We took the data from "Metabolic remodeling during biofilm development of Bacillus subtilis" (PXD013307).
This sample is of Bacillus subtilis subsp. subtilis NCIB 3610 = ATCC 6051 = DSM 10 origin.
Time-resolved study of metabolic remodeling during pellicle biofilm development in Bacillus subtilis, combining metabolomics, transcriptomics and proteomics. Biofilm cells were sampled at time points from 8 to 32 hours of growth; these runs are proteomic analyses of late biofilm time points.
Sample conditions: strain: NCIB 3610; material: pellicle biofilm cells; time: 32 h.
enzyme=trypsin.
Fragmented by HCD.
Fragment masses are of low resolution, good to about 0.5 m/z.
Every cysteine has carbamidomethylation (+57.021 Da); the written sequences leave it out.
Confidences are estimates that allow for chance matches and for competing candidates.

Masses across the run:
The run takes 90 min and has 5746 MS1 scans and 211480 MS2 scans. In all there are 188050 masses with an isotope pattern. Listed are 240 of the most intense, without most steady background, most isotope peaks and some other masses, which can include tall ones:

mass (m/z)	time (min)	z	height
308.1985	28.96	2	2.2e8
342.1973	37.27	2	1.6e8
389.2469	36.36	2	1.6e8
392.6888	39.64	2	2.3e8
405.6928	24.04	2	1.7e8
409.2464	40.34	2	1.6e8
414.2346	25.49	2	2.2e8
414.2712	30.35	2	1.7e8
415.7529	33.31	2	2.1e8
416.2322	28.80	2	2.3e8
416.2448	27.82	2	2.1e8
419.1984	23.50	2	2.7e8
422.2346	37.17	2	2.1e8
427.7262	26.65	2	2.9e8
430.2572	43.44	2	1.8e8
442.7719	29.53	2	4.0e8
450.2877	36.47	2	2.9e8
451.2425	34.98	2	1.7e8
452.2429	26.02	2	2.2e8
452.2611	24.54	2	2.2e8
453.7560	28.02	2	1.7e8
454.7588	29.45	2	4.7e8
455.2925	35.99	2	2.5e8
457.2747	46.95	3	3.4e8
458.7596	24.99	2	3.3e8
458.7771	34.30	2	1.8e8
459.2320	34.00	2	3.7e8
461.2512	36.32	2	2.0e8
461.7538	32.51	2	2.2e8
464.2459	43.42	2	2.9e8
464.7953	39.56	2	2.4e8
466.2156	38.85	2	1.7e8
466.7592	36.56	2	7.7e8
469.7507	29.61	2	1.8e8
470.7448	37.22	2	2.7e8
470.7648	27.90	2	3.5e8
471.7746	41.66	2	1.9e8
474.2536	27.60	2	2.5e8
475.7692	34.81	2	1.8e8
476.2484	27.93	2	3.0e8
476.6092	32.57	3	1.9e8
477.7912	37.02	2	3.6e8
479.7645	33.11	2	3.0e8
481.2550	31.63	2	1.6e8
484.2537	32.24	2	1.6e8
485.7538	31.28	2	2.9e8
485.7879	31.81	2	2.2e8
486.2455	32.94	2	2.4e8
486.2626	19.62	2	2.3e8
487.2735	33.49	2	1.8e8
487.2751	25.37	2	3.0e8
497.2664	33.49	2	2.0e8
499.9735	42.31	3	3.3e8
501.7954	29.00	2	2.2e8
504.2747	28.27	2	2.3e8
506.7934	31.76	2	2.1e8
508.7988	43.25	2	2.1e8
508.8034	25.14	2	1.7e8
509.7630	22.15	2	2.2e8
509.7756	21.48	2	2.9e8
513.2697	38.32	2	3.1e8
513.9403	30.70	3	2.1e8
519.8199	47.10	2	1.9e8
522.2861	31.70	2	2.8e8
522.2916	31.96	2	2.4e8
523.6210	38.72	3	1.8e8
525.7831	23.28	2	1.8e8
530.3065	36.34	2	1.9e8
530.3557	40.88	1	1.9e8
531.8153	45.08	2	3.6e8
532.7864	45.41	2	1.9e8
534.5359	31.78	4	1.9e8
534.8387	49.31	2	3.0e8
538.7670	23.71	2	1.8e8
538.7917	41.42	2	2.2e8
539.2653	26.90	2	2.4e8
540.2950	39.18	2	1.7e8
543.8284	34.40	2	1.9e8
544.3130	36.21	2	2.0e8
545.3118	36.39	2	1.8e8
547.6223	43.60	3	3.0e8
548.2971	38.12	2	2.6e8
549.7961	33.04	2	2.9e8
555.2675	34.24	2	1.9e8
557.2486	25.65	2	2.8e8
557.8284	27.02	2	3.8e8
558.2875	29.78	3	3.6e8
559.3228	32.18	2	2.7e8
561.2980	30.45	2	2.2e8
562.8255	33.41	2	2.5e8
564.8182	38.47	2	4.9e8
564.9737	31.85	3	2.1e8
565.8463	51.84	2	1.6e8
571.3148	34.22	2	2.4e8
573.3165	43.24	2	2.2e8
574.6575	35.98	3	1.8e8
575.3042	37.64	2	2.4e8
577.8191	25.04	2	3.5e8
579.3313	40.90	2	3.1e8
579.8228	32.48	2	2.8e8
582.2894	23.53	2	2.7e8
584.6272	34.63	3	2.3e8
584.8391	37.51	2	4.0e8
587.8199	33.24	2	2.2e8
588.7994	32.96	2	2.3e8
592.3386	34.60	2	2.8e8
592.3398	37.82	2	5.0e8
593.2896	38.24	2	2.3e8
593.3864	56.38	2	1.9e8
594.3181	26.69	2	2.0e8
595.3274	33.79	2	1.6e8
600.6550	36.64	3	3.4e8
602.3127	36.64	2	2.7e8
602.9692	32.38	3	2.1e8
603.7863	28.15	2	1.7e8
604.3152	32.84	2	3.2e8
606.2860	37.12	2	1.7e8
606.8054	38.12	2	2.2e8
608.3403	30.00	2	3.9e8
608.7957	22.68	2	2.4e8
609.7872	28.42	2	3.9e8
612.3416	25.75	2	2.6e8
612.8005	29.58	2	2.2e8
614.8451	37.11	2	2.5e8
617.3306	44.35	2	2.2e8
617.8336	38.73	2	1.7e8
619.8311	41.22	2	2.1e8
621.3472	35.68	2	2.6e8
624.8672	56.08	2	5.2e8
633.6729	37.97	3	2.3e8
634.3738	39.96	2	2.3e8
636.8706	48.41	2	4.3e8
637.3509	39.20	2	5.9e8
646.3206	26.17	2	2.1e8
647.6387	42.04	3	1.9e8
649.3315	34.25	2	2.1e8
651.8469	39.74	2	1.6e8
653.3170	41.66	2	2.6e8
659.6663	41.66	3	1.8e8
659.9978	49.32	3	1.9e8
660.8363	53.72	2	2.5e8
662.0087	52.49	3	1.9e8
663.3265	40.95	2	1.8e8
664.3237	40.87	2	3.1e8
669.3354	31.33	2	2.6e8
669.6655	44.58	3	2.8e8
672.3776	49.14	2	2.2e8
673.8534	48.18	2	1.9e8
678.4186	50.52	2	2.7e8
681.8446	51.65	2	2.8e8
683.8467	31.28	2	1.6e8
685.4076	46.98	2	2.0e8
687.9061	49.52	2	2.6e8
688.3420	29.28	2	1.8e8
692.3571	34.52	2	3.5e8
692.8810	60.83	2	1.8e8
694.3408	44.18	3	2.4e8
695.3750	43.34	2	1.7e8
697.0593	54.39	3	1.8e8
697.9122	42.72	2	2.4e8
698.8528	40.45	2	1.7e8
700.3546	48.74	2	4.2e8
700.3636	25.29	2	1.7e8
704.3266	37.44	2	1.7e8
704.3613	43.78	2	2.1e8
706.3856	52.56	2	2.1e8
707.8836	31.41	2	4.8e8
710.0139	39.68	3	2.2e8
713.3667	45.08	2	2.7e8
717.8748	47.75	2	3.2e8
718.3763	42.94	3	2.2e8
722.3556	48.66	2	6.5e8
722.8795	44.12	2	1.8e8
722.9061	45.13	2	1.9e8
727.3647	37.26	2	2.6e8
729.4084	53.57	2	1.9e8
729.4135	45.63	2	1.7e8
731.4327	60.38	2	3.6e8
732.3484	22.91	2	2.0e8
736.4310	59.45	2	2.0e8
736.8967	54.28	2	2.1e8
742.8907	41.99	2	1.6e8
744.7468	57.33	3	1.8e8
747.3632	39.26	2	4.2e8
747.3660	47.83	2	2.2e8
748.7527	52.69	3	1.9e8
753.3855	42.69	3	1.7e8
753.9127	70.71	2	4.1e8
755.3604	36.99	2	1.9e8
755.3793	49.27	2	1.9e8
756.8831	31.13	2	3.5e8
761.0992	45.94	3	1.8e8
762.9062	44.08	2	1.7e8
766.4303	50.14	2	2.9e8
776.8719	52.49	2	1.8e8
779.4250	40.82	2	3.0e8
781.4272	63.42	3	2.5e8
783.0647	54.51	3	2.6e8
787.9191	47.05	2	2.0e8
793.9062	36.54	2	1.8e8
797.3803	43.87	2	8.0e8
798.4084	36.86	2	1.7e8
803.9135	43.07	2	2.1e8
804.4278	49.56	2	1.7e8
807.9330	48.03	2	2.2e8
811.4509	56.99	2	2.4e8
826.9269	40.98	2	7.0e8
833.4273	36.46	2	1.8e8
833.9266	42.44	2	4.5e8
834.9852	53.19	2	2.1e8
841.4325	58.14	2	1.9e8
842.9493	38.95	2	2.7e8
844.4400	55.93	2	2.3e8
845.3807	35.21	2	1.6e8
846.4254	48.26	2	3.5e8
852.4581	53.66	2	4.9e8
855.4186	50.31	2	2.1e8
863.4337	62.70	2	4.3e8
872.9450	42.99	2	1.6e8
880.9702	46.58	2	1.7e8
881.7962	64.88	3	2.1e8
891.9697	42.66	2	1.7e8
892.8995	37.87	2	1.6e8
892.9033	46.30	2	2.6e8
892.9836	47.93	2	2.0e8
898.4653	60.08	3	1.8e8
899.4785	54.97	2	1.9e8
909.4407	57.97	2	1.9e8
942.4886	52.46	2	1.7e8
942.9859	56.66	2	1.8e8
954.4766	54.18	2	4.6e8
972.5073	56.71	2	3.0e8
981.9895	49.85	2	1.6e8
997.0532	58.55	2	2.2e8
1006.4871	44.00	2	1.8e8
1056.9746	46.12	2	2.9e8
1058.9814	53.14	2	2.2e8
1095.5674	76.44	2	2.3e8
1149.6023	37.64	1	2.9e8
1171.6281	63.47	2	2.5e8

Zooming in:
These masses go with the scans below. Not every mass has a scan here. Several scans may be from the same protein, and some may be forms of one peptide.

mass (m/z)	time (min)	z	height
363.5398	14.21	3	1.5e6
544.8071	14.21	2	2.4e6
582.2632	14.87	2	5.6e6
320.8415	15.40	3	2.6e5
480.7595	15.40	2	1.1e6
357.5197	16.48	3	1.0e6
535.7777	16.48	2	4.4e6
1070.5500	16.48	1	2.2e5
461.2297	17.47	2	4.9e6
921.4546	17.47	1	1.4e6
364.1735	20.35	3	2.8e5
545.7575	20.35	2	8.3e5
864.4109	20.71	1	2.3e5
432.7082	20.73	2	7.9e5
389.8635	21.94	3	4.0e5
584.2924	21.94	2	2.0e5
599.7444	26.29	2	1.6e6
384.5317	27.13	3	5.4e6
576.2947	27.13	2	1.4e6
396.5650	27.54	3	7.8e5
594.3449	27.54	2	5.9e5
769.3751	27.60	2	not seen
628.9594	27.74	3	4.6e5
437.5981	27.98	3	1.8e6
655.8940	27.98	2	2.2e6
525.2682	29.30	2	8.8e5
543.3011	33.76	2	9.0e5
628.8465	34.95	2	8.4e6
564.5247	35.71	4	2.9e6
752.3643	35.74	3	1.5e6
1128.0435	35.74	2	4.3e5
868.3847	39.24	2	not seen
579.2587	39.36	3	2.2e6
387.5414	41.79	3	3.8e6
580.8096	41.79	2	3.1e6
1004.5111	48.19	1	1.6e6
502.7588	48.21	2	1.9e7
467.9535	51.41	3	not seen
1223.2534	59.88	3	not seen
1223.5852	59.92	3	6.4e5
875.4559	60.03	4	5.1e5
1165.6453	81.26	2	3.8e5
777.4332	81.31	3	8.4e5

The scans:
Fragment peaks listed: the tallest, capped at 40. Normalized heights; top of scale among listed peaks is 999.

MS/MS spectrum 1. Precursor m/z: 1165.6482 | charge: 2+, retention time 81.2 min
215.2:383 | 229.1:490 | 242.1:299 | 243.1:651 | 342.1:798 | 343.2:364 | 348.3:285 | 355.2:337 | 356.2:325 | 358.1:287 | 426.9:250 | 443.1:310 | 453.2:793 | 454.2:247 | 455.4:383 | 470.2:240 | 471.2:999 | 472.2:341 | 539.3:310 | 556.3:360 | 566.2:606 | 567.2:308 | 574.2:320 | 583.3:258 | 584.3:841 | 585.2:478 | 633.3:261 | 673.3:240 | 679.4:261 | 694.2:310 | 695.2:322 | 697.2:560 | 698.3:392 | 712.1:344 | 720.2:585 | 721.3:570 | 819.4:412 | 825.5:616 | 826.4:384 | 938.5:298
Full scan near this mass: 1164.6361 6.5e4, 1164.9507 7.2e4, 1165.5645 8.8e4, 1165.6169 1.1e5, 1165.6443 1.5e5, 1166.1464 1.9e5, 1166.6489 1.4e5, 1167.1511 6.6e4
Marked peaks:
ion	m/z
y5	633.3
y6	720.2
y7	819.4
b2	243.1
b4	471.2
b5	584.3
b6	697.2
b7	825.5
b8	938.5
b4-H2O	453.2
b6-H2O	679.4
a2	215.2
b4-H2O isotope	454.2
b4 isotope	472.2
b7 isotope	826.4
Candidate peptides: {"ELLDLLQLPYSIIVSEVEEK": "99%"}
From: dTTP/UTP pyrophosphatase (maf, Q02169)

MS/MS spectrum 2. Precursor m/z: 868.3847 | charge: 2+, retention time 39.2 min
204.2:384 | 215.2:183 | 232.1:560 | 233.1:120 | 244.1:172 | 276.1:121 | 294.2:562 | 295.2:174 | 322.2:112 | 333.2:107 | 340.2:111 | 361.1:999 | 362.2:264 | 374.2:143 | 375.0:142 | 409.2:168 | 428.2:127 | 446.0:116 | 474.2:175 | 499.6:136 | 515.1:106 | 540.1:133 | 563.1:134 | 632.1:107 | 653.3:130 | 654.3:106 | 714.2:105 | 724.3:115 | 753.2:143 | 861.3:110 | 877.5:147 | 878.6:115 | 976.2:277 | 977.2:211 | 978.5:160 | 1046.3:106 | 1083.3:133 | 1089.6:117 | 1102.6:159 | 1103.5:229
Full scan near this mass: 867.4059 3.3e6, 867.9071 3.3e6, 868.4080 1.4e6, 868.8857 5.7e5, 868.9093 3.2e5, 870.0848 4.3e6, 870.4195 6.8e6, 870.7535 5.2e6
Marked peaks:
ion	m/z
y2	294.2
y3	409.2
y4	540.1
y5	653.3
y6	724.3
y7	861.3
y10	1102.6
b2	232.1
b3	361.1
b4	474.2
b10	1083.3
y2-H2O	276.1
a2	204.2
a3	333.2
b3 isotope	362.2
Candidate peptides: {"CAELCGPSHALMDFK": "99%"}
From: Cytochrome c oxidase subunit 2 (ctaC, P24011)

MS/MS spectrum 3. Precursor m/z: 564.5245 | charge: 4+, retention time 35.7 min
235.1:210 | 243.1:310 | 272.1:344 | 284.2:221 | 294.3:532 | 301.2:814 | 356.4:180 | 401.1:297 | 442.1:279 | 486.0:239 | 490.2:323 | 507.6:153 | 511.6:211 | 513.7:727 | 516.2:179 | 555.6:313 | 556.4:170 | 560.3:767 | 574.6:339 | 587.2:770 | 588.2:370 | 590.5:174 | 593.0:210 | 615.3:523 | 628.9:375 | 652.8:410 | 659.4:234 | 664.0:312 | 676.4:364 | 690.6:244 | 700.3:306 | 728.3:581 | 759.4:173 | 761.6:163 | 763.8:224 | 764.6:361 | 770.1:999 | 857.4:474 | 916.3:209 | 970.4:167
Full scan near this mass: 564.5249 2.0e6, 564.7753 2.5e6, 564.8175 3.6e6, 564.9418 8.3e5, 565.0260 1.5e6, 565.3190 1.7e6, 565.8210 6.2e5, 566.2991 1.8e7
Marked peaks:
ion	m/z
y3	490.2
y4	587.2
y4++	294.3
y5	700.3
y11++	690.6
y12++	763.8
y13+++	555.6
y15+++	628.9
b3	301.2
b3-NH3	284.2
parent-H2O++++	560.3
y4 isotope	588.2
Candidate peptides: {"QTAAYGHFGRHDVDLPWER": "99%"}
From: S-adenosylmethionine synthase (metK, P54419)

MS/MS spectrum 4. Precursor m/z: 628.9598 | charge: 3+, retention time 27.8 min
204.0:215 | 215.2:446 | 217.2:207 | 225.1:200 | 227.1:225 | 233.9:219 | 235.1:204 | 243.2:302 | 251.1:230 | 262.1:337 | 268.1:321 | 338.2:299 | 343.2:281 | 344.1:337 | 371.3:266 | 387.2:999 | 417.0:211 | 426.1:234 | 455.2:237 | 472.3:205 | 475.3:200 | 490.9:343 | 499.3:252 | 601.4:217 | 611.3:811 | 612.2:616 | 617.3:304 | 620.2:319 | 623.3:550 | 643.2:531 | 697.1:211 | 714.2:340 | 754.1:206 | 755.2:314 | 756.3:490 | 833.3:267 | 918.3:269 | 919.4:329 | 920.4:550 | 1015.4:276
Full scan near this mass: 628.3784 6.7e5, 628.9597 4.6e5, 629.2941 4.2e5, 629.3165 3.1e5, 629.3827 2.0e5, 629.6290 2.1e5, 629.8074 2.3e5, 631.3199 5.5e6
Marked peaks:
ion	m/z
y2	204.0
y7	755.2
y8	918.3
y12++	697.1
y13++	754.1
y4-H2O	371.3
y5-H2O	472.3
y6-NH3	601.4
b8-H2O++ or b4-H2O	475.3
Candidate peptides: {"QSYNFNNVYHQTGQGK": "90%"}
From: Lipoteichoic acid synthase-like YqgS (yqgS, P54496)

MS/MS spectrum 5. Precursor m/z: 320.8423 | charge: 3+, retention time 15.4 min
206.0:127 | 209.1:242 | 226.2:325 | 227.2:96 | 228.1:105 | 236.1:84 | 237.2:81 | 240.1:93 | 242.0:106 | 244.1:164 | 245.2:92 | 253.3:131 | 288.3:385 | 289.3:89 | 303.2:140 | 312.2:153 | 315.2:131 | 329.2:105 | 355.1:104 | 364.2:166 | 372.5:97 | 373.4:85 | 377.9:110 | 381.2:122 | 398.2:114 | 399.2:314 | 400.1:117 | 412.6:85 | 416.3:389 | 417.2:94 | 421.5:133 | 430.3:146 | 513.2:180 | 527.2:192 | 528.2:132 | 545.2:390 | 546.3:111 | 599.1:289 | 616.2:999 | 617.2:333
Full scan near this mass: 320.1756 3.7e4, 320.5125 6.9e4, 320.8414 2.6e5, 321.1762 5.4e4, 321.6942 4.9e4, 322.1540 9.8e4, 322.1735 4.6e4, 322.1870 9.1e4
Marked peaks:
ion	m/z
y2	288.3
y3	416.3
y5	616.2
y7++	430.3
y3-H2O or b4-H2O	398.2
y4 or b5	545.2
y3 isotope	417.2
y5 isotope	617.2
Candidate peptides: {"TDKAEQLR": "99%"}
From: S-adenosylmethionine synthase (metK, P54419)

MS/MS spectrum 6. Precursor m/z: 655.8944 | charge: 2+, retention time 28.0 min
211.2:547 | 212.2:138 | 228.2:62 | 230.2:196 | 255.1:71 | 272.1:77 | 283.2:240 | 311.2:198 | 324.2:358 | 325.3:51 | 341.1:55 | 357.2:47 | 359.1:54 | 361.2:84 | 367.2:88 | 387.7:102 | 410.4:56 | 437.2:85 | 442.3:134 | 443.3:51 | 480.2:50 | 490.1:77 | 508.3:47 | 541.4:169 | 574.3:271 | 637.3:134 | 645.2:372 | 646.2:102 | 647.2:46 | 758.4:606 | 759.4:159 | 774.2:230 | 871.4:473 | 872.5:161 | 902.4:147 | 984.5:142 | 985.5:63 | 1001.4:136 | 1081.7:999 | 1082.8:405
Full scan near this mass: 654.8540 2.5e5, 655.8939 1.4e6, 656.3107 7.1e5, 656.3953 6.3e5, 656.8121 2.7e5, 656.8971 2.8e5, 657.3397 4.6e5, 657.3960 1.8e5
Marked peaks:
ion	m/z
y2	272.1
y3	359.1
y5	574.3
y6	645.2
y7	758.4
y8	871.4
y9	984.5
y10	1081.7
y10++	541.4
b2	230.2
y2-NH3	255.1
y3-H2O	341.1
y6 isotope	646.2
y7 isotope	759.4
y8 isotope	872.5
y9 isotope	985.5
y10 isotope	1082.8
Candidate peptides: {"TKPLILASQSPR": "99%"}
From: dTTP/UTP pyrophosphatase (maf, Q02169)

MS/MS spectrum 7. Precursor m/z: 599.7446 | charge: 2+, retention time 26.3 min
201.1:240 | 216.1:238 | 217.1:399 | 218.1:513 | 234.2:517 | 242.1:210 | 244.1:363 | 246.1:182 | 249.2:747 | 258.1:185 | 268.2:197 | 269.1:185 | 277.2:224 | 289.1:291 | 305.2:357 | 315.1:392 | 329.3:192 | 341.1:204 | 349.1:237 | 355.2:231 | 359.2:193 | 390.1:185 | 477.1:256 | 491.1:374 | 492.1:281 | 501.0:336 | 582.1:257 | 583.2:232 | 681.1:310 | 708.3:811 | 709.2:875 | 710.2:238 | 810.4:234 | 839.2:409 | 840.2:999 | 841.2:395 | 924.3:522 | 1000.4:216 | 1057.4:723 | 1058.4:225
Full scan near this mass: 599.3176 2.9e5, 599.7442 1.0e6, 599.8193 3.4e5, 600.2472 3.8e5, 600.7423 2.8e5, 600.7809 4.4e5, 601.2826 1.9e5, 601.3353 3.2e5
Marked peaks:
ion	m/z
y2	234.2
y3	305.2
y6	708.3
y7	839.2
y2-H2O	216.1
b5 or y4	491.1
Candidate peptides: {"AAGCMGCWASK": "99%"}
From: Sporulation killing factor (skfA, O31422)

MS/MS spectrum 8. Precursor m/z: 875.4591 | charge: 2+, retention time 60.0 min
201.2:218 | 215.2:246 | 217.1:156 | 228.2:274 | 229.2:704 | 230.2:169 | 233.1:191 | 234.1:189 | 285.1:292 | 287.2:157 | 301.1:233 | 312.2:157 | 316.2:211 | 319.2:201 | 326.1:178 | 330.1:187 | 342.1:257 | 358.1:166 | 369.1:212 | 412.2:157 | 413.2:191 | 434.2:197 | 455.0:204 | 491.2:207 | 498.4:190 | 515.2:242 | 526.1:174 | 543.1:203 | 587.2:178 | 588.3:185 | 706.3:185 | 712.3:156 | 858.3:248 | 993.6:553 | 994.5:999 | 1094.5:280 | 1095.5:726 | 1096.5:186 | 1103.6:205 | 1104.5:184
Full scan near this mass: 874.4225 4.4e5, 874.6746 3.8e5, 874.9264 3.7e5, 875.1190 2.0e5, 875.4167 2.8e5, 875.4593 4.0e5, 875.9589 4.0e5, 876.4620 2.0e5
Marked peaks:
ion	m/z
y8	993.6
y9	1094.5
b2	228.2
b3	285.1
b5	543.1
b5-NH3	526.1
a5	515.2
Candidate peptides: {"LNGEEITPFLNDFIK": "75%"}
From: Lipoteichoic acid synthase-like YqgS (yqgS, P54496), if the peptide is right

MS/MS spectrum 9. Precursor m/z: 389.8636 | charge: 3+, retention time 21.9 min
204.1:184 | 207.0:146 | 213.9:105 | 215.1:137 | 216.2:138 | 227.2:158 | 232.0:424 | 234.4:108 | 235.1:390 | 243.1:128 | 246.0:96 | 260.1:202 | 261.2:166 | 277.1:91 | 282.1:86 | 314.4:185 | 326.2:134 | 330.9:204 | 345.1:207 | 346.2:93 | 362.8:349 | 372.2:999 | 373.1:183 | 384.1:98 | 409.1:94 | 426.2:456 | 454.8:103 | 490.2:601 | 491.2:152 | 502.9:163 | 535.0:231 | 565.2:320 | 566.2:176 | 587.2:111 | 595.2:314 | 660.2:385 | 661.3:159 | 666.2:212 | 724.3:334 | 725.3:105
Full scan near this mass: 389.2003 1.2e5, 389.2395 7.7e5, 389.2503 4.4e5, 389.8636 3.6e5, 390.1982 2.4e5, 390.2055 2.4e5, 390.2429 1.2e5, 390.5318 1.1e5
Marked peaks:
ion	m/z
y4	490.2
y5++	314.4
y6	724.3
y6++	362.8
y8++	454.8
y9++	535.0
b2	260.1
b4-H2O	426.2
a2	232.0
b6-H2O++ or b3	330.9
parent-H2O+++	384.1
y4 isotope	491.2
y6 isotope	725.3
Candidate peptides: {"VCALPHPAM[Oxidation]R": "99%"}
From: Sporulation killing factor (skfA, O31422)

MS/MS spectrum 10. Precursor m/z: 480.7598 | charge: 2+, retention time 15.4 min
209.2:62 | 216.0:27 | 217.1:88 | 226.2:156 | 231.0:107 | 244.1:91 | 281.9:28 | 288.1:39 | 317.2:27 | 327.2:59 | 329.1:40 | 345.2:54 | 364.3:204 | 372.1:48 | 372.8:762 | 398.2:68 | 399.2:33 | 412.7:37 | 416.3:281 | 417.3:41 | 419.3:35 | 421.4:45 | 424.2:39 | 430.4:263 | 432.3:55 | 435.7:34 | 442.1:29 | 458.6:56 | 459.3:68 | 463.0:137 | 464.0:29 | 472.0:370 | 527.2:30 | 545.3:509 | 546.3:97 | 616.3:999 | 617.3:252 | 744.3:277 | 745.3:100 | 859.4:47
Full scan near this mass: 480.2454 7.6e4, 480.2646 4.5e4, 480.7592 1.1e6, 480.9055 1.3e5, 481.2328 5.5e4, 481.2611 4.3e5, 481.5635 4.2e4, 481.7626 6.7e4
Same neutral mass as scan 5, in a different charge state and at about the same time. The peaks in common include that scan's y2, y3, y5 and y7++.
Marked peaks:
ion	m/z
y2	288.1
y3	416.3
y4	545.3
y5	616.3
y6	744.3
y6++	372.8
y7	859.4
y7++	430.4
b2	217.1
b3	345.2
b3-H2O	327.2
a3	317.2
parent-H2O++	472.0
y3 isotope	417.3
y4 isotope	546.3
y5 isotope	617.3
y6 isotope	745.3
Candidate peptides: {"TDKAEQLR": "99%"}
From: S-adenosylmethionine synthase (metK, P54419)

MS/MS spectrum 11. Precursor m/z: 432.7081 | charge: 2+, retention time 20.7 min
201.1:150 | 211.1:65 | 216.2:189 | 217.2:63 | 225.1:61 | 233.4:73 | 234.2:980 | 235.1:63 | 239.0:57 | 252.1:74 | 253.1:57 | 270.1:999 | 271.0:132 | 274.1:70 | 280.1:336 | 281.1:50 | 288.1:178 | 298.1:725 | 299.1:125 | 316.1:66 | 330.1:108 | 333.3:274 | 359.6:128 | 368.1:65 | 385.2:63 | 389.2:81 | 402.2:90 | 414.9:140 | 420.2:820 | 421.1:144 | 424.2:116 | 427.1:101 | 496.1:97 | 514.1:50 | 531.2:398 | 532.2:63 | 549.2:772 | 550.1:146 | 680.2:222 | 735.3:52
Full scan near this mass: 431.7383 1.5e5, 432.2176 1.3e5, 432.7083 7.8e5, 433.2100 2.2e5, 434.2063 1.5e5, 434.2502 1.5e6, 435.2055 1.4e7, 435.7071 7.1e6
Marked peaks:
ion	m/z
y2	234.2
y3	333.3
y4	420.2
y5	549.2
y6	735.3
y2-H2O	216.2
y4-H2O	402.2
b2-H2O	298.1
b3-H2O	427.1
b4-H2O	514.1
a2	288.1
y4 isotope	421.1
y5 isotope	550.1
Candidate peptides: {"EWESVSK": "99%"}
From: Sporulation killing factor (skfA, O31422)

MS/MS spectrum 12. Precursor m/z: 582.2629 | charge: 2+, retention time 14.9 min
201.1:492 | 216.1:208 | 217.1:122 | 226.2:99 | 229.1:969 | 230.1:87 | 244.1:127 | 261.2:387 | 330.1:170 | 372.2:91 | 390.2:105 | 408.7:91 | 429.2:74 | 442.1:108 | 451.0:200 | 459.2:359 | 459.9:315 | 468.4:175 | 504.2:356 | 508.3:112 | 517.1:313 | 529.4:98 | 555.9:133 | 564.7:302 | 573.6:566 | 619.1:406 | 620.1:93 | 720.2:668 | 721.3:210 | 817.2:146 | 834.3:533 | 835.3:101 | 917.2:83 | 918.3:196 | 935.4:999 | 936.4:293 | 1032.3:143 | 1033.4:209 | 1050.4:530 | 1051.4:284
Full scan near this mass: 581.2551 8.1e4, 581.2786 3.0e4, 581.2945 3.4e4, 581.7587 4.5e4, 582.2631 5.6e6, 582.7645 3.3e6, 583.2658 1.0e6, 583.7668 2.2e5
Marked peaks:
ion	m/z
y2	261.2
y3	390.2
y4	504.2
y5	619.1
y6	720.2
y7	834.3
y8	935.4
y8++	468.4
y9	1050.4
b2	229.1
b3	330.1
y2-NH3	244.1
y3-H2O	372.2
y7-NH3	817.2
y7-H2O++	408.7
y8-NH3	918.3
y9-NH3	1033.4
a2	201.1
parent-H2O++	573.6
y5 isotope	620.1
y6 isotope	721.3
y7 isotope	835.3
y8 isotope	936.4
y9 isotope	1051.4
Candidate peptides: {"LDTNTDNENK": "99%"}
From: Cytochrome c oxidase subunit 2 (ctaC, P24011)

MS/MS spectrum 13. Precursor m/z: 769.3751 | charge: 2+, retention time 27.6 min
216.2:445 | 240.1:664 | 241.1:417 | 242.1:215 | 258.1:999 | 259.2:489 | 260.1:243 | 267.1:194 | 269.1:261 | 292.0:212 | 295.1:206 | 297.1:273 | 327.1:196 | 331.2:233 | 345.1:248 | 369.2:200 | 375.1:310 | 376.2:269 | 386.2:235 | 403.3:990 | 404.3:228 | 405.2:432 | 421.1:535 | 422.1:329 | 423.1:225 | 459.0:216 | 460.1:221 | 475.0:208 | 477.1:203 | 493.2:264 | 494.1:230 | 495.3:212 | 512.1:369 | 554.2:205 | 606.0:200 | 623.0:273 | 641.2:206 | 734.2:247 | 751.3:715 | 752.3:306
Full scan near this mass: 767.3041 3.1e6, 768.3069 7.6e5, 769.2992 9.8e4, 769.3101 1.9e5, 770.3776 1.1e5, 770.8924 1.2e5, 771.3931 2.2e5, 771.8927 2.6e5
Marked peaks: none made
Candidate peptides: not identified

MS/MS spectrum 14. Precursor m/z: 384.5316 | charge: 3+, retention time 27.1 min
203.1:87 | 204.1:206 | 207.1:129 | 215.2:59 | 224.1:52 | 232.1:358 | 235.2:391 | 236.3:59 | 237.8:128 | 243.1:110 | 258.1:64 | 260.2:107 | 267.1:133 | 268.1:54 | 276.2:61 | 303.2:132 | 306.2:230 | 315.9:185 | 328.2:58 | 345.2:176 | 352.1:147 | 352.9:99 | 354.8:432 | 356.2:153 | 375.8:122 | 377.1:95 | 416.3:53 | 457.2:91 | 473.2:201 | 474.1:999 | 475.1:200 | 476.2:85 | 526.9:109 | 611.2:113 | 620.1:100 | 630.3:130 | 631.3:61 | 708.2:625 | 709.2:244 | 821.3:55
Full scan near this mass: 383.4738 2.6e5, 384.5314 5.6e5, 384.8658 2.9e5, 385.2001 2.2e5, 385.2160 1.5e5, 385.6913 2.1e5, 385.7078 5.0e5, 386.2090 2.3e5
Against scan 9, this peptide measures about 16.00 Da lighter. Shared peaks include scan 9's b2. Moved by the same mass, divided by the ion's charge: that scan's y4 to 474.1, y6 to 708.2, y6++ to 354.8, y9++ to 526.9.
Marked peaks:
ion	m/z
y3	377.1
y4	474.1
y4++	237.8
y5	611.2
y6	708.2
y6++	354.8
y7	821.3
y9++	526.9
b2	260.2
y4-NH3	457.2
a2	232.1
a3	303.2
a4	416.3
y2 or y5++	306.2
y4 isotope	475.1
y6 isotope	709.2
Candidate peptides: {"VCALPHPAMR": "99%"}
From: Sporulation killing factor (skfA, O31422)

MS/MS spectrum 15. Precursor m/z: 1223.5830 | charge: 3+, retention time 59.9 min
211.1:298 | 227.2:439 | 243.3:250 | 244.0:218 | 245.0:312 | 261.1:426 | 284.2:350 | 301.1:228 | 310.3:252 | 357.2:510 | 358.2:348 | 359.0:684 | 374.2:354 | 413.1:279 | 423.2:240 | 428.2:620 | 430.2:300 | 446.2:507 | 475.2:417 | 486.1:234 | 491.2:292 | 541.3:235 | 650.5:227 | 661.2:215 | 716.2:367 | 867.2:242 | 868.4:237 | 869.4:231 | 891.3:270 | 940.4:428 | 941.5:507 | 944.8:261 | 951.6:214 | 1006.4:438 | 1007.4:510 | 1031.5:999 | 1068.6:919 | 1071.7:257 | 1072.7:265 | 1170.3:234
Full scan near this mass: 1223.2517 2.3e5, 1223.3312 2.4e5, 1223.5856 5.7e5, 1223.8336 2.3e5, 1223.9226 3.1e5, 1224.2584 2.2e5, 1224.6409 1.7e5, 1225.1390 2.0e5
Marked peaks:
ion	m/z
y2	261.1
y3	374.2
y4	475.2
y8	891.3
y8++	446.2
y9	1006.4
b2	227.2
b8	940.4
b11++	650.5
b18++	1071.7
b4-H2O	423.2
Candidate peptides: {"LITLTNHFPFDLDEEDQLIDEYDSNSQTLNK with an M+1 precursor": "80%", "LITLTN[Deamidated]HFPFDLDEEDQLIDEYDSNSQTLNK": "10%"}
A deamidated peptide is hard to tell from a heavier isotope of the unmodified one.
From: Lipoteichoic acid synthase-like YqgS (yqgS, P54496)

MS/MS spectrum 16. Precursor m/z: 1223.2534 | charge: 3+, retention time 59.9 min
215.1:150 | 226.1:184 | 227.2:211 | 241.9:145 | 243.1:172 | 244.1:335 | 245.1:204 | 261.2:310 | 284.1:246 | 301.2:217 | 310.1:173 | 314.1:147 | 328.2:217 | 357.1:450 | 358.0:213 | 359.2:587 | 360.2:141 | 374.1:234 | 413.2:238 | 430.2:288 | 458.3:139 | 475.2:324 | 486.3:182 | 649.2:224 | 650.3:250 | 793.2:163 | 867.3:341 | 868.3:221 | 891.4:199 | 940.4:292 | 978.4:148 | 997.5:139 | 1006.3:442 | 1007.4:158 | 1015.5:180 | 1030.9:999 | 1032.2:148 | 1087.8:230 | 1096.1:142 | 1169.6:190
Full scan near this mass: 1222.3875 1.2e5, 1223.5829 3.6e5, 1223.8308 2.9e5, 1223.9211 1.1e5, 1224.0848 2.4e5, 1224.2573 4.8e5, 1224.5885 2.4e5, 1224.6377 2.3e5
Marked peaks:
ion	m/z
y2	261.2
y3	374.1
y4	475.2
y8	891.4
y10	1169.6
b2	227.2
b3	328.2
b7	793.2
b8	940.4
y2-H2O	243.1
y2-NH3	244.1
y3-NH3	357.1
y4-NH3	458.3
y17-H2O++	997.5
b3-H2O	310.1
a4	413.2
y9 or y17++	1006.3
Candidate peptides: {"LITLTNHFPFDLDEEDQLIDEYDSNSQTLNK": "90%"}
From: Lipoteichoic acid synthase-like YqgS (yqgS, P54496)

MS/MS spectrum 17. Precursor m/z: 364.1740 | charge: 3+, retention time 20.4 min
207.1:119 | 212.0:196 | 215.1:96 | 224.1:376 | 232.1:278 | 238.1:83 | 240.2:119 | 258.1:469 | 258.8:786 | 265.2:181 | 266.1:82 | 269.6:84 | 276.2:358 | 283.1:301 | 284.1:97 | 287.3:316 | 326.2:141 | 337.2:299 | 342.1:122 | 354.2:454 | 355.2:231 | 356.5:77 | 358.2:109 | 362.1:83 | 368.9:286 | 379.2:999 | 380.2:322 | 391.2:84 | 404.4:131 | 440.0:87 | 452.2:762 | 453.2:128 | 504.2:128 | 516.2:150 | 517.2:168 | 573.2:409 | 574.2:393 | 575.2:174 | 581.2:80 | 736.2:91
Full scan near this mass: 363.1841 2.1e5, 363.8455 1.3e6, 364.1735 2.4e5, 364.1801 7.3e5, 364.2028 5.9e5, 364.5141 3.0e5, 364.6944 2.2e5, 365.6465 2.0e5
Marked peaks:
ion	m/z
y2	232.1
y3	379.2
y4	516.2
y4++	258.8
y5	573.2
y5++	287.3
y6	736.2
y6++	368.9
y7++	404.4
y8++	440.0
b7++	356.5
y2-NH3	215.1
b4-H2O	337.2
parent-H2O+++	358.2
y3 isotope	380.2
Candidate peptides: {"[Gln->pyro-Glu]-QTAAYGHFGR": "99%"}
From: S-adenosylmethionine synthase (metK, P54419)

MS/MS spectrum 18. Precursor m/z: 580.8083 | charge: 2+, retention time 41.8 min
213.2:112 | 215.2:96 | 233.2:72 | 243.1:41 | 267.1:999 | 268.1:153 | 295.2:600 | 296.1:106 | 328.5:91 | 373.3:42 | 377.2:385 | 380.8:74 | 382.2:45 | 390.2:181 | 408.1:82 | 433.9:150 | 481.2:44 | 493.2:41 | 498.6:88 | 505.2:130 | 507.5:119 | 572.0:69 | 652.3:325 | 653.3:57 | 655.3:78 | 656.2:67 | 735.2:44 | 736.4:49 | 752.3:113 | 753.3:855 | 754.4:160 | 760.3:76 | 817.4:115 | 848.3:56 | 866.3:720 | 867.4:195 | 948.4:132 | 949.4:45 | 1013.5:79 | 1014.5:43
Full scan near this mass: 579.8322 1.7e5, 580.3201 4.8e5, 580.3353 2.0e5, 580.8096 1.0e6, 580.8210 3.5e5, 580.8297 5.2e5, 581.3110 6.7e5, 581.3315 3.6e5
Marked peaks:
ion	m/z
y3	390.2
y4	505.2
y5	652.3
y6	753.3
y6++	377.2
y7	866.3
y7++	433.9
y8	1013.5
y8++	507.5
b2	295.2
b3	408.1
y3-NH3	373.3
y6-NH3	736.4
a2	267.1
a4	481.2
parent-H2O++	572.0
y5 isotope	653.3
y6 isotope	754.4
y7 isotope	867.4
y8 isotope	1014.5
Candidate peptides: {"FFLTFDSKR": "99%"}
From: Cytochrome c oxidase subunit 2 (ctaC, P24011)

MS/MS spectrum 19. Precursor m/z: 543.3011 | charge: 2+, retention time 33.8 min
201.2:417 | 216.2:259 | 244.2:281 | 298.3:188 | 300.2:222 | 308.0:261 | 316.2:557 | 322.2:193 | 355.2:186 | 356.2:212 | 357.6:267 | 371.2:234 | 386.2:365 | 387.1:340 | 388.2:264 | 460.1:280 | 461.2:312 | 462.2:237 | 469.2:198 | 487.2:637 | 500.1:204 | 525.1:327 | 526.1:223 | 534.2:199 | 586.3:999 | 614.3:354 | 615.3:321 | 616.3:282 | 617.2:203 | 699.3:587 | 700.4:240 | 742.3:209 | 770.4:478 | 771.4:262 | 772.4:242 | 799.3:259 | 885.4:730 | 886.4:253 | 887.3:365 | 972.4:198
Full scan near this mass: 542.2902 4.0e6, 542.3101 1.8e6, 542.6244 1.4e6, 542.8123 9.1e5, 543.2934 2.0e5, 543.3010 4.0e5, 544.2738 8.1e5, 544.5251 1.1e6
Marked peaks:
ion	m/z
y3	388.2
y4	487.2
y5	586.3
y6	699.3
y7	770.4
y7++	386.2
y8	885.4
b2	201.2
b3	316.2
b5	500.1
y3-NH3	371.2
y4-H2O	469.2
parent-H2O++	534.2
y6 isotope	700.4
y7 isotope	771.4
y8 isotope	886.4
Candidate peptides: {"AEDALVVNVR": "99%"}
From: Cytochrome c oxidase subunit 2 (ctaC, P24011)

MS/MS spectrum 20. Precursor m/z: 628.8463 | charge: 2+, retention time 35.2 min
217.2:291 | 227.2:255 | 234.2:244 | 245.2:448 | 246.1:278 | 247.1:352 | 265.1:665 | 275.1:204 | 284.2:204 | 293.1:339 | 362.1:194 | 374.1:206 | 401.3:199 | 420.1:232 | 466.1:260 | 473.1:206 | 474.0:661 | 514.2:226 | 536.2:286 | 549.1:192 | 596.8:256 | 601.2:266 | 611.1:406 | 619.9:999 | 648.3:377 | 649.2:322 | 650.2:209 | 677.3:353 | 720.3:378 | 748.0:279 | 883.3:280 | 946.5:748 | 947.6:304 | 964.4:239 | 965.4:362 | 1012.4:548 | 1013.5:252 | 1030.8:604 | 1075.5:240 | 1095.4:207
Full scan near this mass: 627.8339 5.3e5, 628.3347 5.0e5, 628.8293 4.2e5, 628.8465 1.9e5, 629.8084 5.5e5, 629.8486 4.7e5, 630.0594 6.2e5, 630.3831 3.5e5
Marked peaks: none made
Candidate peptides: no reliable match

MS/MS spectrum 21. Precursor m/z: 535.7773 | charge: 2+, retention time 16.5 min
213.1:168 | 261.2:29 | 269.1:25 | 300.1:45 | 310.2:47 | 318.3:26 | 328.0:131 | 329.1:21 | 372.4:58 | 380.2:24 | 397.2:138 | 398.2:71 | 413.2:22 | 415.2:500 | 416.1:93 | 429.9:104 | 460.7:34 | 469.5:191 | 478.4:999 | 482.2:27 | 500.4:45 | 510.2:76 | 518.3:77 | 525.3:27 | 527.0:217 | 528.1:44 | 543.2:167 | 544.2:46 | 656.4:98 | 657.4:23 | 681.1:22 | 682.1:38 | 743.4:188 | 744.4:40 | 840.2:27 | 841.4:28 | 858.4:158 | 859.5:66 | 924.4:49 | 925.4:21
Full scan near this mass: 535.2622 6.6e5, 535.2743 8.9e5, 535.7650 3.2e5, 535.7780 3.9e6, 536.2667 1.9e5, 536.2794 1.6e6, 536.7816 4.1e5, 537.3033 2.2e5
Marked peaks:
ion	m/z
y2	261.2
y3	318.3
y4	415.2
y5	543.2
y6	656.4
y7	743.4
y8	858.4
y8++	429.9
y9++	478.4
b2	213.1
b3	328.0
b5	528.1
b9	924.4
y5-H2O	525.3
y8-NH3	841.4
y9-H2O++	469.5
b3-H2O	310.2
b5-H2O	510.2
y4-H2O or b4-H2O	397.2
parent-H2O++	527.0
y4 isotope	416.1
y5 isotope	544.2
y6 isotope	657.4
y7 isotope	744.4
y8 isotope	859.5
b9 isotope	925.4
Candidate peptides: {"DPDSIKPGNK": "99%"}
From: Cytochrome c oxidase subunit 2 (ctaC, P24011)

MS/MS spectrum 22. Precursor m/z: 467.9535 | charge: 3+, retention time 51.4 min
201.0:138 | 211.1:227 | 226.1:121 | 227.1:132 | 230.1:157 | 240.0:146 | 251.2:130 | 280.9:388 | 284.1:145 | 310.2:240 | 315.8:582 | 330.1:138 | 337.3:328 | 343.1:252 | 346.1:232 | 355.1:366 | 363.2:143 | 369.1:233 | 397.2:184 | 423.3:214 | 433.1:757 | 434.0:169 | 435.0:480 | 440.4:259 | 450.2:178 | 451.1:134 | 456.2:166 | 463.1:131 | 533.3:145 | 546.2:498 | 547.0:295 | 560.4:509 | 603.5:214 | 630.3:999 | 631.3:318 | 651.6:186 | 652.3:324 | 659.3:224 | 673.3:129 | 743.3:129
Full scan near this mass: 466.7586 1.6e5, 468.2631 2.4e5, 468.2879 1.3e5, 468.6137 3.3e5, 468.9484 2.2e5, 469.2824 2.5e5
Marked peaks:
ion	m/z
y3	363.2
y5	533.3
y6	630.3
y6++	315.8
y7	743.3
y11++	603.5
y12++	652.3
b3	310.2
b6	659.3
b6++	330.1
y3-NH3	346.1
y12+++ or b8++	435.0
y6 isotope	631.3
Candidate peptides: {"VPLVIHIPGITDK": "99%"}
From: Lipoteichoic acid synthase-like YqgS (yqgS, P54496)

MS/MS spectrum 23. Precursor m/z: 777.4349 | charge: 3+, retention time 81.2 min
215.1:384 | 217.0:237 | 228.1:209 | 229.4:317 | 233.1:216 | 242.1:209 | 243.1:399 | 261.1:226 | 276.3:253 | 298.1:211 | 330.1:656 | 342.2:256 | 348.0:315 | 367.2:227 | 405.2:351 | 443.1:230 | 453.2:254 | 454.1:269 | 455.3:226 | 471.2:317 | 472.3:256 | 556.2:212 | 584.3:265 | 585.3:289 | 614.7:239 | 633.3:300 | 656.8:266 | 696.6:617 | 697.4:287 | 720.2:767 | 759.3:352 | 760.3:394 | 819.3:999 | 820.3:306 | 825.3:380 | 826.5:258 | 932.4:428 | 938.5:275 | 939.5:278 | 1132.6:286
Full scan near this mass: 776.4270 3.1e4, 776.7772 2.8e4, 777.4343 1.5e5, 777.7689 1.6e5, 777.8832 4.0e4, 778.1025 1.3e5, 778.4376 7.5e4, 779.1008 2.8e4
Same neutral mass as scan 1, in a different charge state and at about the same time. The peaks in common include that scan's b2, b4, b5, b7, b8, y5, y6 and y7.
Marked peaks:
ion	m/z
y2	276.3
y3	405.2
y5	633.3
y6	720.2
y7	819.3
y8	932.4
y10	1132.6
y12++	696.6
b2	243.1
b4	471.2
b5	584.3
b7	825.3
b8	938.5
b4-H2O	453.2
a2	215.1
a5	556.2
y7 isotope	820.3
b7 isotope	826.5
Candidate peptides: {"ELLDLLQLPYSIIVSEVEEK": "90%"}
From: dTTP/UTP pyrophosphatase (maf, Q02169)

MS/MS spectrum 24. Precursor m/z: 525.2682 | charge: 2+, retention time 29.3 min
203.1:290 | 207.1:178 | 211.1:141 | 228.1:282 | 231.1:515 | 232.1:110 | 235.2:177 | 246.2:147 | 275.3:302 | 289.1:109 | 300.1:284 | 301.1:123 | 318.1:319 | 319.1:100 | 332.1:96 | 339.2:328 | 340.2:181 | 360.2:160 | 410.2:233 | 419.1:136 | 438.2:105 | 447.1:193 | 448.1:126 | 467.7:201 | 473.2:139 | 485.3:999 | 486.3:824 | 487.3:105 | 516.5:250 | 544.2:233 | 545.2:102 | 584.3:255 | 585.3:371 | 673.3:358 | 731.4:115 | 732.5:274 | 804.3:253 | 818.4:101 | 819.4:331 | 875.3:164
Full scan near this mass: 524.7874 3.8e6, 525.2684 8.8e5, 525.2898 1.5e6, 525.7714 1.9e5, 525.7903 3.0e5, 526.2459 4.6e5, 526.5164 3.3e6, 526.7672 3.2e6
Marked peaks:
ion	m/z
y3	289.1
y4	360.2
y5	473.2
y6	544.2
y7	673.3
y8	804.3
y9++	438.2
b3	246.2
b3-H2O	228.1
y9 or a10	875.3
parent-H2O++	516.5
y6 isotope	545.2
Candidate peptides: {"SSAMEAIAAAK": "99%"}
From: Lichenan-specific phosphotransferase enzyme IIA component (licA, P46319)

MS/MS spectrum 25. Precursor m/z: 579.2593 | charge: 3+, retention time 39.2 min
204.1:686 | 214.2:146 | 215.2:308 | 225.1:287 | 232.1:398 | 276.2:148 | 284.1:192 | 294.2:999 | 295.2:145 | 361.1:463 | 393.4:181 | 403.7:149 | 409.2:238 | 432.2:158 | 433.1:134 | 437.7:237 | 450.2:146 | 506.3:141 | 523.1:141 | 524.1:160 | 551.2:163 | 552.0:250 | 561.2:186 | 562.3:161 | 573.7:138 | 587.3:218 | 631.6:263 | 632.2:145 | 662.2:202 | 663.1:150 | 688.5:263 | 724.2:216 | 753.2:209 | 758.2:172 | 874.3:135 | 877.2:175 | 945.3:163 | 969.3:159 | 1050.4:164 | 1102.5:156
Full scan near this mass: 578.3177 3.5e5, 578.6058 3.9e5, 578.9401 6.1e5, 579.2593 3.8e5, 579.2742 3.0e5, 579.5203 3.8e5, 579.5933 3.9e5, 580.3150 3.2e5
The same neutral mass as scan 2, at another charge and at about the same time. Shared peaks include scan 2's b2, b3, y2, y3, y6 and y10.
Marked peaks:
ion	m/z
y2	294.2
y3	409.2
y6	724.2
y10	1102.5
y10++	552.0
y11++	632.2
y12++	688.5
y13++	753.2
b2	232.1
b3	361.1
y2-H2O	276.2
a2	204.1
Candidate peptides: {"CAELCGPSHALMDFK": "99%"}
From: Cytochrome c oxidase subunit 2 (ctaC, P24011)

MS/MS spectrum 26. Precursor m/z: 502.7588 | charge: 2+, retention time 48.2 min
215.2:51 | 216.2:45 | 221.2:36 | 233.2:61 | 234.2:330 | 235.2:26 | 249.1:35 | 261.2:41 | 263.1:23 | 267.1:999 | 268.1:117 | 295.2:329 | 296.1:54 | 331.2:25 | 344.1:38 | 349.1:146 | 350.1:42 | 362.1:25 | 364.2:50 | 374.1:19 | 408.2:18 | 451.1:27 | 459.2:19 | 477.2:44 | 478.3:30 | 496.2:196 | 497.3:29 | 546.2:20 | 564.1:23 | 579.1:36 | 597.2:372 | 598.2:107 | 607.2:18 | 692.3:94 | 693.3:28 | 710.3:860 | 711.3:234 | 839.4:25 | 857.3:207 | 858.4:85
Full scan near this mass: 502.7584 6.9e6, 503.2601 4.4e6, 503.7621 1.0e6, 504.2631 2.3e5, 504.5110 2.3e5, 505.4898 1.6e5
Compared with scan 18, the neutral mass is about 156.10 Da lighter. Recurring here: scan 18's b2 and b3. Shifted by that mass: that scan's y3 to 234.2 (y2 here), y4 to 349.1 (y3 here), y5 to 496.2 (y4 here), y6 to 597.2 (y5 here), y7 to 710.3 (y6 here).
Marked peaks:
ion	m/z
y2	234.2
y3	349.1
y4	496.2
y5	597.2
y6	710.3
y7	857.3
b2	295.2
b3	408.2
y3-H2O	331.2
y5-H2O	579.1
y6-H2O	692.3
y7-H2O	839.4
a2	267.1
y3 isotope	350.1
y4 isotope	497.3
y5 isotope	598.2
y6 isotope	711.3
Candidate peptides: {"FFLTFDSK": "99%"}
From: Cytochrome c oxidase subunit 2 (ctaC, P24011)

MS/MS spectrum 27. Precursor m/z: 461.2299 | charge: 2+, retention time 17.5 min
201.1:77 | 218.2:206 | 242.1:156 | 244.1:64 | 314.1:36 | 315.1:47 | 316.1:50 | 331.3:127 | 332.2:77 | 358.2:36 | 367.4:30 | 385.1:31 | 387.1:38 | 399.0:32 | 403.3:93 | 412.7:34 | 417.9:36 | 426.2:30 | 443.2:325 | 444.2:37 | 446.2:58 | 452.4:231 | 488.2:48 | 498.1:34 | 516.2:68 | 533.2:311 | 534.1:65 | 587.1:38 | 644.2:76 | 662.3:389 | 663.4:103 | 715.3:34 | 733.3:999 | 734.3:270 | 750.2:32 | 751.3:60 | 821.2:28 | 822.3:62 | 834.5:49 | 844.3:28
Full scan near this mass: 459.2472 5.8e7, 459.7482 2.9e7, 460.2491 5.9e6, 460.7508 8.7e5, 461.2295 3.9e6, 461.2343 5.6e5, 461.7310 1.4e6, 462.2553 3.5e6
Marked peaks:
ion	m/z
y2	218.2
y3	331.3
y4	446.2
y5	533.2
y6	662.3
y7	733.3
y2-NH3	201.1
y3-NH3	314.1
y5-NH3	516.2
y6-H2O	644.2
y7-H2O	715.3
b3-H2O	242.1
parent-H2O++	452.4
y5 isotope	534.1
y6 isotope	663.4
y7 isotope	734.3
Candidate peptides: {"STAESDLAK": "99%"}
From: Cytochrome c oxidase subunit 2 (ctaC, P24011)

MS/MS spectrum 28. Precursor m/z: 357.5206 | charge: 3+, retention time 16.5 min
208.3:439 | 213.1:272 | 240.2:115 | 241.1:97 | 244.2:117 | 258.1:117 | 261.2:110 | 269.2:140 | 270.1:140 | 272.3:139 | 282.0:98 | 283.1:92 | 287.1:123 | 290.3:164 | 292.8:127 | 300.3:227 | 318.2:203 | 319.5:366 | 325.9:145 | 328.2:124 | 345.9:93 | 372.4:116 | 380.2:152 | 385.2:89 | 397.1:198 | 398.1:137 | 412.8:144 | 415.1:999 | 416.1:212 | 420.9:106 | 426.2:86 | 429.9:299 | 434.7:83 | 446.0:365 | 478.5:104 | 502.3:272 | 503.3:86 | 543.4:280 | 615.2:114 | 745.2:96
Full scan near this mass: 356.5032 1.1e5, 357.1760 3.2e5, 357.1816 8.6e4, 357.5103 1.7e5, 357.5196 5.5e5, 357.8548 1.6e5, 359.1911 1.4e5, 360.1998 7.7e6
The same neutral mass as scan 21, in a different charge state and at about the same time. The peaks in common include that scan's b2, b3, y2, y3, y5, y8++ and y9++.
Marked peaks:
ion	m/z
y2	261.2
y3	318.2
y5	543.4
y5++	272.3
y7++	372.4
y8++	429.9
y9++	478.5
y9+++	319.5
b2	213.1
b3	328.2
y4++ or b4++	208.3
b4 or y4	415.1
Candidate peptides: {"DPDSIKPGNK": "99%"}
From: Cytochrome c oxidase subunit 2 (ctaC, P24011)

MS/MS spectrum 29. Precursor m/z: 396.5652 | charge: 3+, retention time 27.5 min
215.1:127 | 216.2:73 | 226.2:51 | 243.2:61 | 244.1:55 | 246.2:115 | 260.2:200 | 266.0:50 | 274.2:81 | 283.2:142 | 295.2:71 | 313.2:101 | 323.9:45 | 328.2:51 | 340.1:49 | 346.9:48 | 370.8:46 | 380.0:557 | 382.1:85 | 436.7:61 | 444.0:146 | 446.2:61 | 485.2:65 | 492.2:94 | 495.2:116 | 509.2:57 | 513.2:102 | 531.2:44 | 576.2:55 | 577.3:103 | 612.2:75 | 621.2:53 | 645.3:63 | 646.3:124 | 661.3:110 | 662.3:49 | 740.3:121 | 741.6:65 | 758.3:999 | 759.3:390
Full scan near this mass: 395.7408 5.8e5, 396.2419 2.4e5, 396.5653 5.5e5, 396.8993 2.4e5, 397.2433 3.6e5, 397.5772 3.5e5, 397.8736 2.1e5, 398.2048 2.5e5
Marked peaks:
ion	m/z
y2	246.2
y4	446.2
y7	661.3
y8	758.3
y8++	380.0
y9++	444.0
y8-H2O	740.3
y5++ or a3	274.2
y7 isotope	662.3
y8 isotope	759.3
Candidate peptides: {"GLMKPGGTSIVK": "99%"}
From: Sporulation killing factor (skfA, O31422)

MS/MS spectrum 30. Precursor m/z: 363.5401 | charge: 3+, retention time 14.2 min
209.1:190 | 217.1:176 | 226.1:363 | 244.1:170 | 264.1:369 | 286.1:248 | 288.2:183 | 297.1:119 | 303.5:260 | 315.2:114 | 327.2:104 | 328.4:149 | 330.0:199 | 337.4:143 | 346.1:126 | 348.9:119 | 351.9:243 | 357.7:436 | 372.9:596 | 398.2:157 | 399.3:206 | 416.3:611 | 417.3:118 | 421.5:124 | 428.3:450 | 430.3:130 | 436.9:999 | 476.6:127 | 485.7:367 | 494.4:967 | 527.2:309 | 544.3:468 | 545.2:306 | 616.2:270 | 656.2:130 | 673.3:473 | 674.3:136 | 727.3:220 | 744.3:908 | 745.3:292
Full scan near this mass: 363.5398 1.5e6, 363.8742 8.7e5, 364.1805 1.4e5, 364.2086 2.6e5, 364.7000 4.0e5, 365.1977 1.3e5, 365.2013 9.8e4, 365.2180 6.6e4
Against scan 5, this peptide measures about 128.09 Da heavier. Shifted by that mass, divided by the ion's charge: that scan's y2 to 416.3 (y3 here), y3 to 544.3 (y4 here), y5 to 744.3 (y6 here), y7++ to 494.4 (y8++ here).
Marked peaks:
ion	m/z
y3	416.3
y4	544.3
y6	744.3
y6++	372.9
y7++	436.9
y8++	494.4
y8+++	330.0
b2	217.1
b3-H2O	327.2
y5++ or b6++	337.4
y3-H2O or b4-H2O	398.2
y5 or b6	673.3
parent-H2O+++	357.7
y3 isotope	417.3
y6 isotope	745.3
Candidate peptides: {"TDKAEQLRK": "99%"}
From: S-adenosylmethionine synthase (metK, P54419)

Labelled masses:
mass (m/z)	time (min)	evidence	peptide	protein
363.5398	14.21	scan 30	TDKAEQLRK	metK
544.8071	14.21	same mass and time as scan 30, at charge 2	TDKAEQLRK	metK
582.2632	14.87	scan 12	LDTNTDNENK	ctaC
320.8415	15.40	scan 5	TDKAEQLR	metK
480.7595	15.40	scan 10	TDKAEQLR	metK
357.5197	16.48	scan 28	DPDSIKPGNK	ctaC
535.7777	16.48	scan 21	DPDSIKPGNK	ctaC
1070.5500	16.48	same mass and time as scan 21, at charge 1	DPDSIKPGNK	ctaC
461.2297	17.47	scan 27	STAESDLAK	ctaC
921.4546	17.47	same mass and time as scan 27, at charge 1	STAESDLAK	ctaC
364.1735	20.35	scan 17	[Gln->pyro-Glu]-QTAAYGHFGR	metK
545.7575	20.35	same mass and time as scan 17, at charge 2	[Gln->pyro-Glu]-QTAAYGHFGR	metK
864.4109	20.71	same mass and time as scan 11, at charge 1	EWESVSK	skfA
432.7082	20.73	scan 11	EWESVSK	skfA
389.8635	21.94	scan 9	VCALPHPAM[Oxidation]R	skfA
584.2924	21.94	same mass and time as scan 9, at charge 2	VCALPHPAM[Oxidation]R	skfA
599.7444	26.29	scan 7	AAGCMGCWASK	skfA
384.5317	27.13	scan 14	VCALPHPAMR	skfA
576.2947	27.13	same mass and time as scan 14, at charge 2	VCALPHPAMR	skfA
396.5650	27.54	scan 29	GLMKPGGTSIVK	skfA
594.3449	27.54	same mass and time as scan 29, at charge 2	GLMKPGGTSIVK	skfA
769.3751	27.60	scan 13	unknown	-
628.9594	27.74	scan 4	QSYNFNNVYHQTGQGK	yqgS
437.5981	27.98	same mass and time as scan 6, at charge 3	TKPLILASQSPR	maf
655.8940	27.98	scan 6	TKPLILASQSPR	maf
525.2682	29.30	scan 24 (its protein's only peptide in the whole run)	SSAMEAIAAAK	licA (rests on one peptide)
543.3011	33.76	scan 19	AEDALVVNVR	ctaC
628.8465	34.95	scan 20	unknown	-
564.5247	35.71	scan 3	QTAAYGHFGRHDVDLPWER	metK
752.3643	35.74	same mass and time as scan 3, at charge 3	QTAAYGHFGRHDVDLPWER	metK
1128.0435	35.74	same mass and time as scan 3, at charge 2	QTAAYGHFGRHDVDLPWER	metK
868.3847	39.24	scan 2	CAELCGPSHALMDFK	ctaC
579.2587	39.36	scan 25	CAELCGPSHALMDFK	ctaC
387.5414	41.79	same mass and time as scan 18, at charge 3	FFLTFDSKR	ctaC
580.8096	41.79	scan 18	FFLTFDSKR	ctaC
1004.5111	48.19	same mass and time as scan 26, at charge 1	FFLTFDSK	ctaC
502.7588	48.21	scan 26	FFLTFDSK	ctaC
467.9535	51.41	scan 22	VPLVIHIPGITDK	yqgS
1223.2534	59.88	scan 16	LITLTNHFPFDLDEEDQLIDEYDSNSQTLNK	yqgS
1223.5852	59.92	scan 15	LITLTNHFPFDLDEEDQLIDEYDSNSQTLNK with an M+1 precursor (uncertain)	yqgS
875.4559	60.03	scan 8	LNGEEITPFLNDFIK (uncertain)	yqgS, if the peptide is right
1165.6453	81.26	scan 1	ELLDLLQLPYSIIVSEVEEK	maf
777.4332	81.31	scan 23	ELLDLLQLPYSIIVSEVEEK	maf

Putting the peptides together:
- Scans 1, 6 and 23: 2 peptides of dTTP/UTP pyrophosphatase (maf, Q02169). These scans cover residues 2-13 and 16-35 of its 189 residues.
- Scans 2, 12, 18, 19, 21, 25, 26, 27 and 28: 7 peptides of Cytochrome c oxidase subunit 2 (ctaC, P24011). These scans cover residues 127-136, 187-205, 217-231, 252-260 and 319-328 of its 356 residues.
- Scans 3, 5, 10, 17 and 30: 4 peptides of S-adenosylmethionine synthase (metK, P54419). These scans cover residues 368-395 of its 400 residues.
- Scans 4, 15, 16 and 22: 3 peptides of Lipoteichoic acid synthase-like YqgS (yqgS, P54496). These scans cover residues 279-294, 404-434 and 500-512 of its 638 residues. Scan 8 may belong here too.
- Scans 7, 9, 11, 14 and 29: 4 peptides of Sporulation killing factor (skfA, O31422). These scans cover residues 7-13, 15-37 and 44-53 of its 55 residues.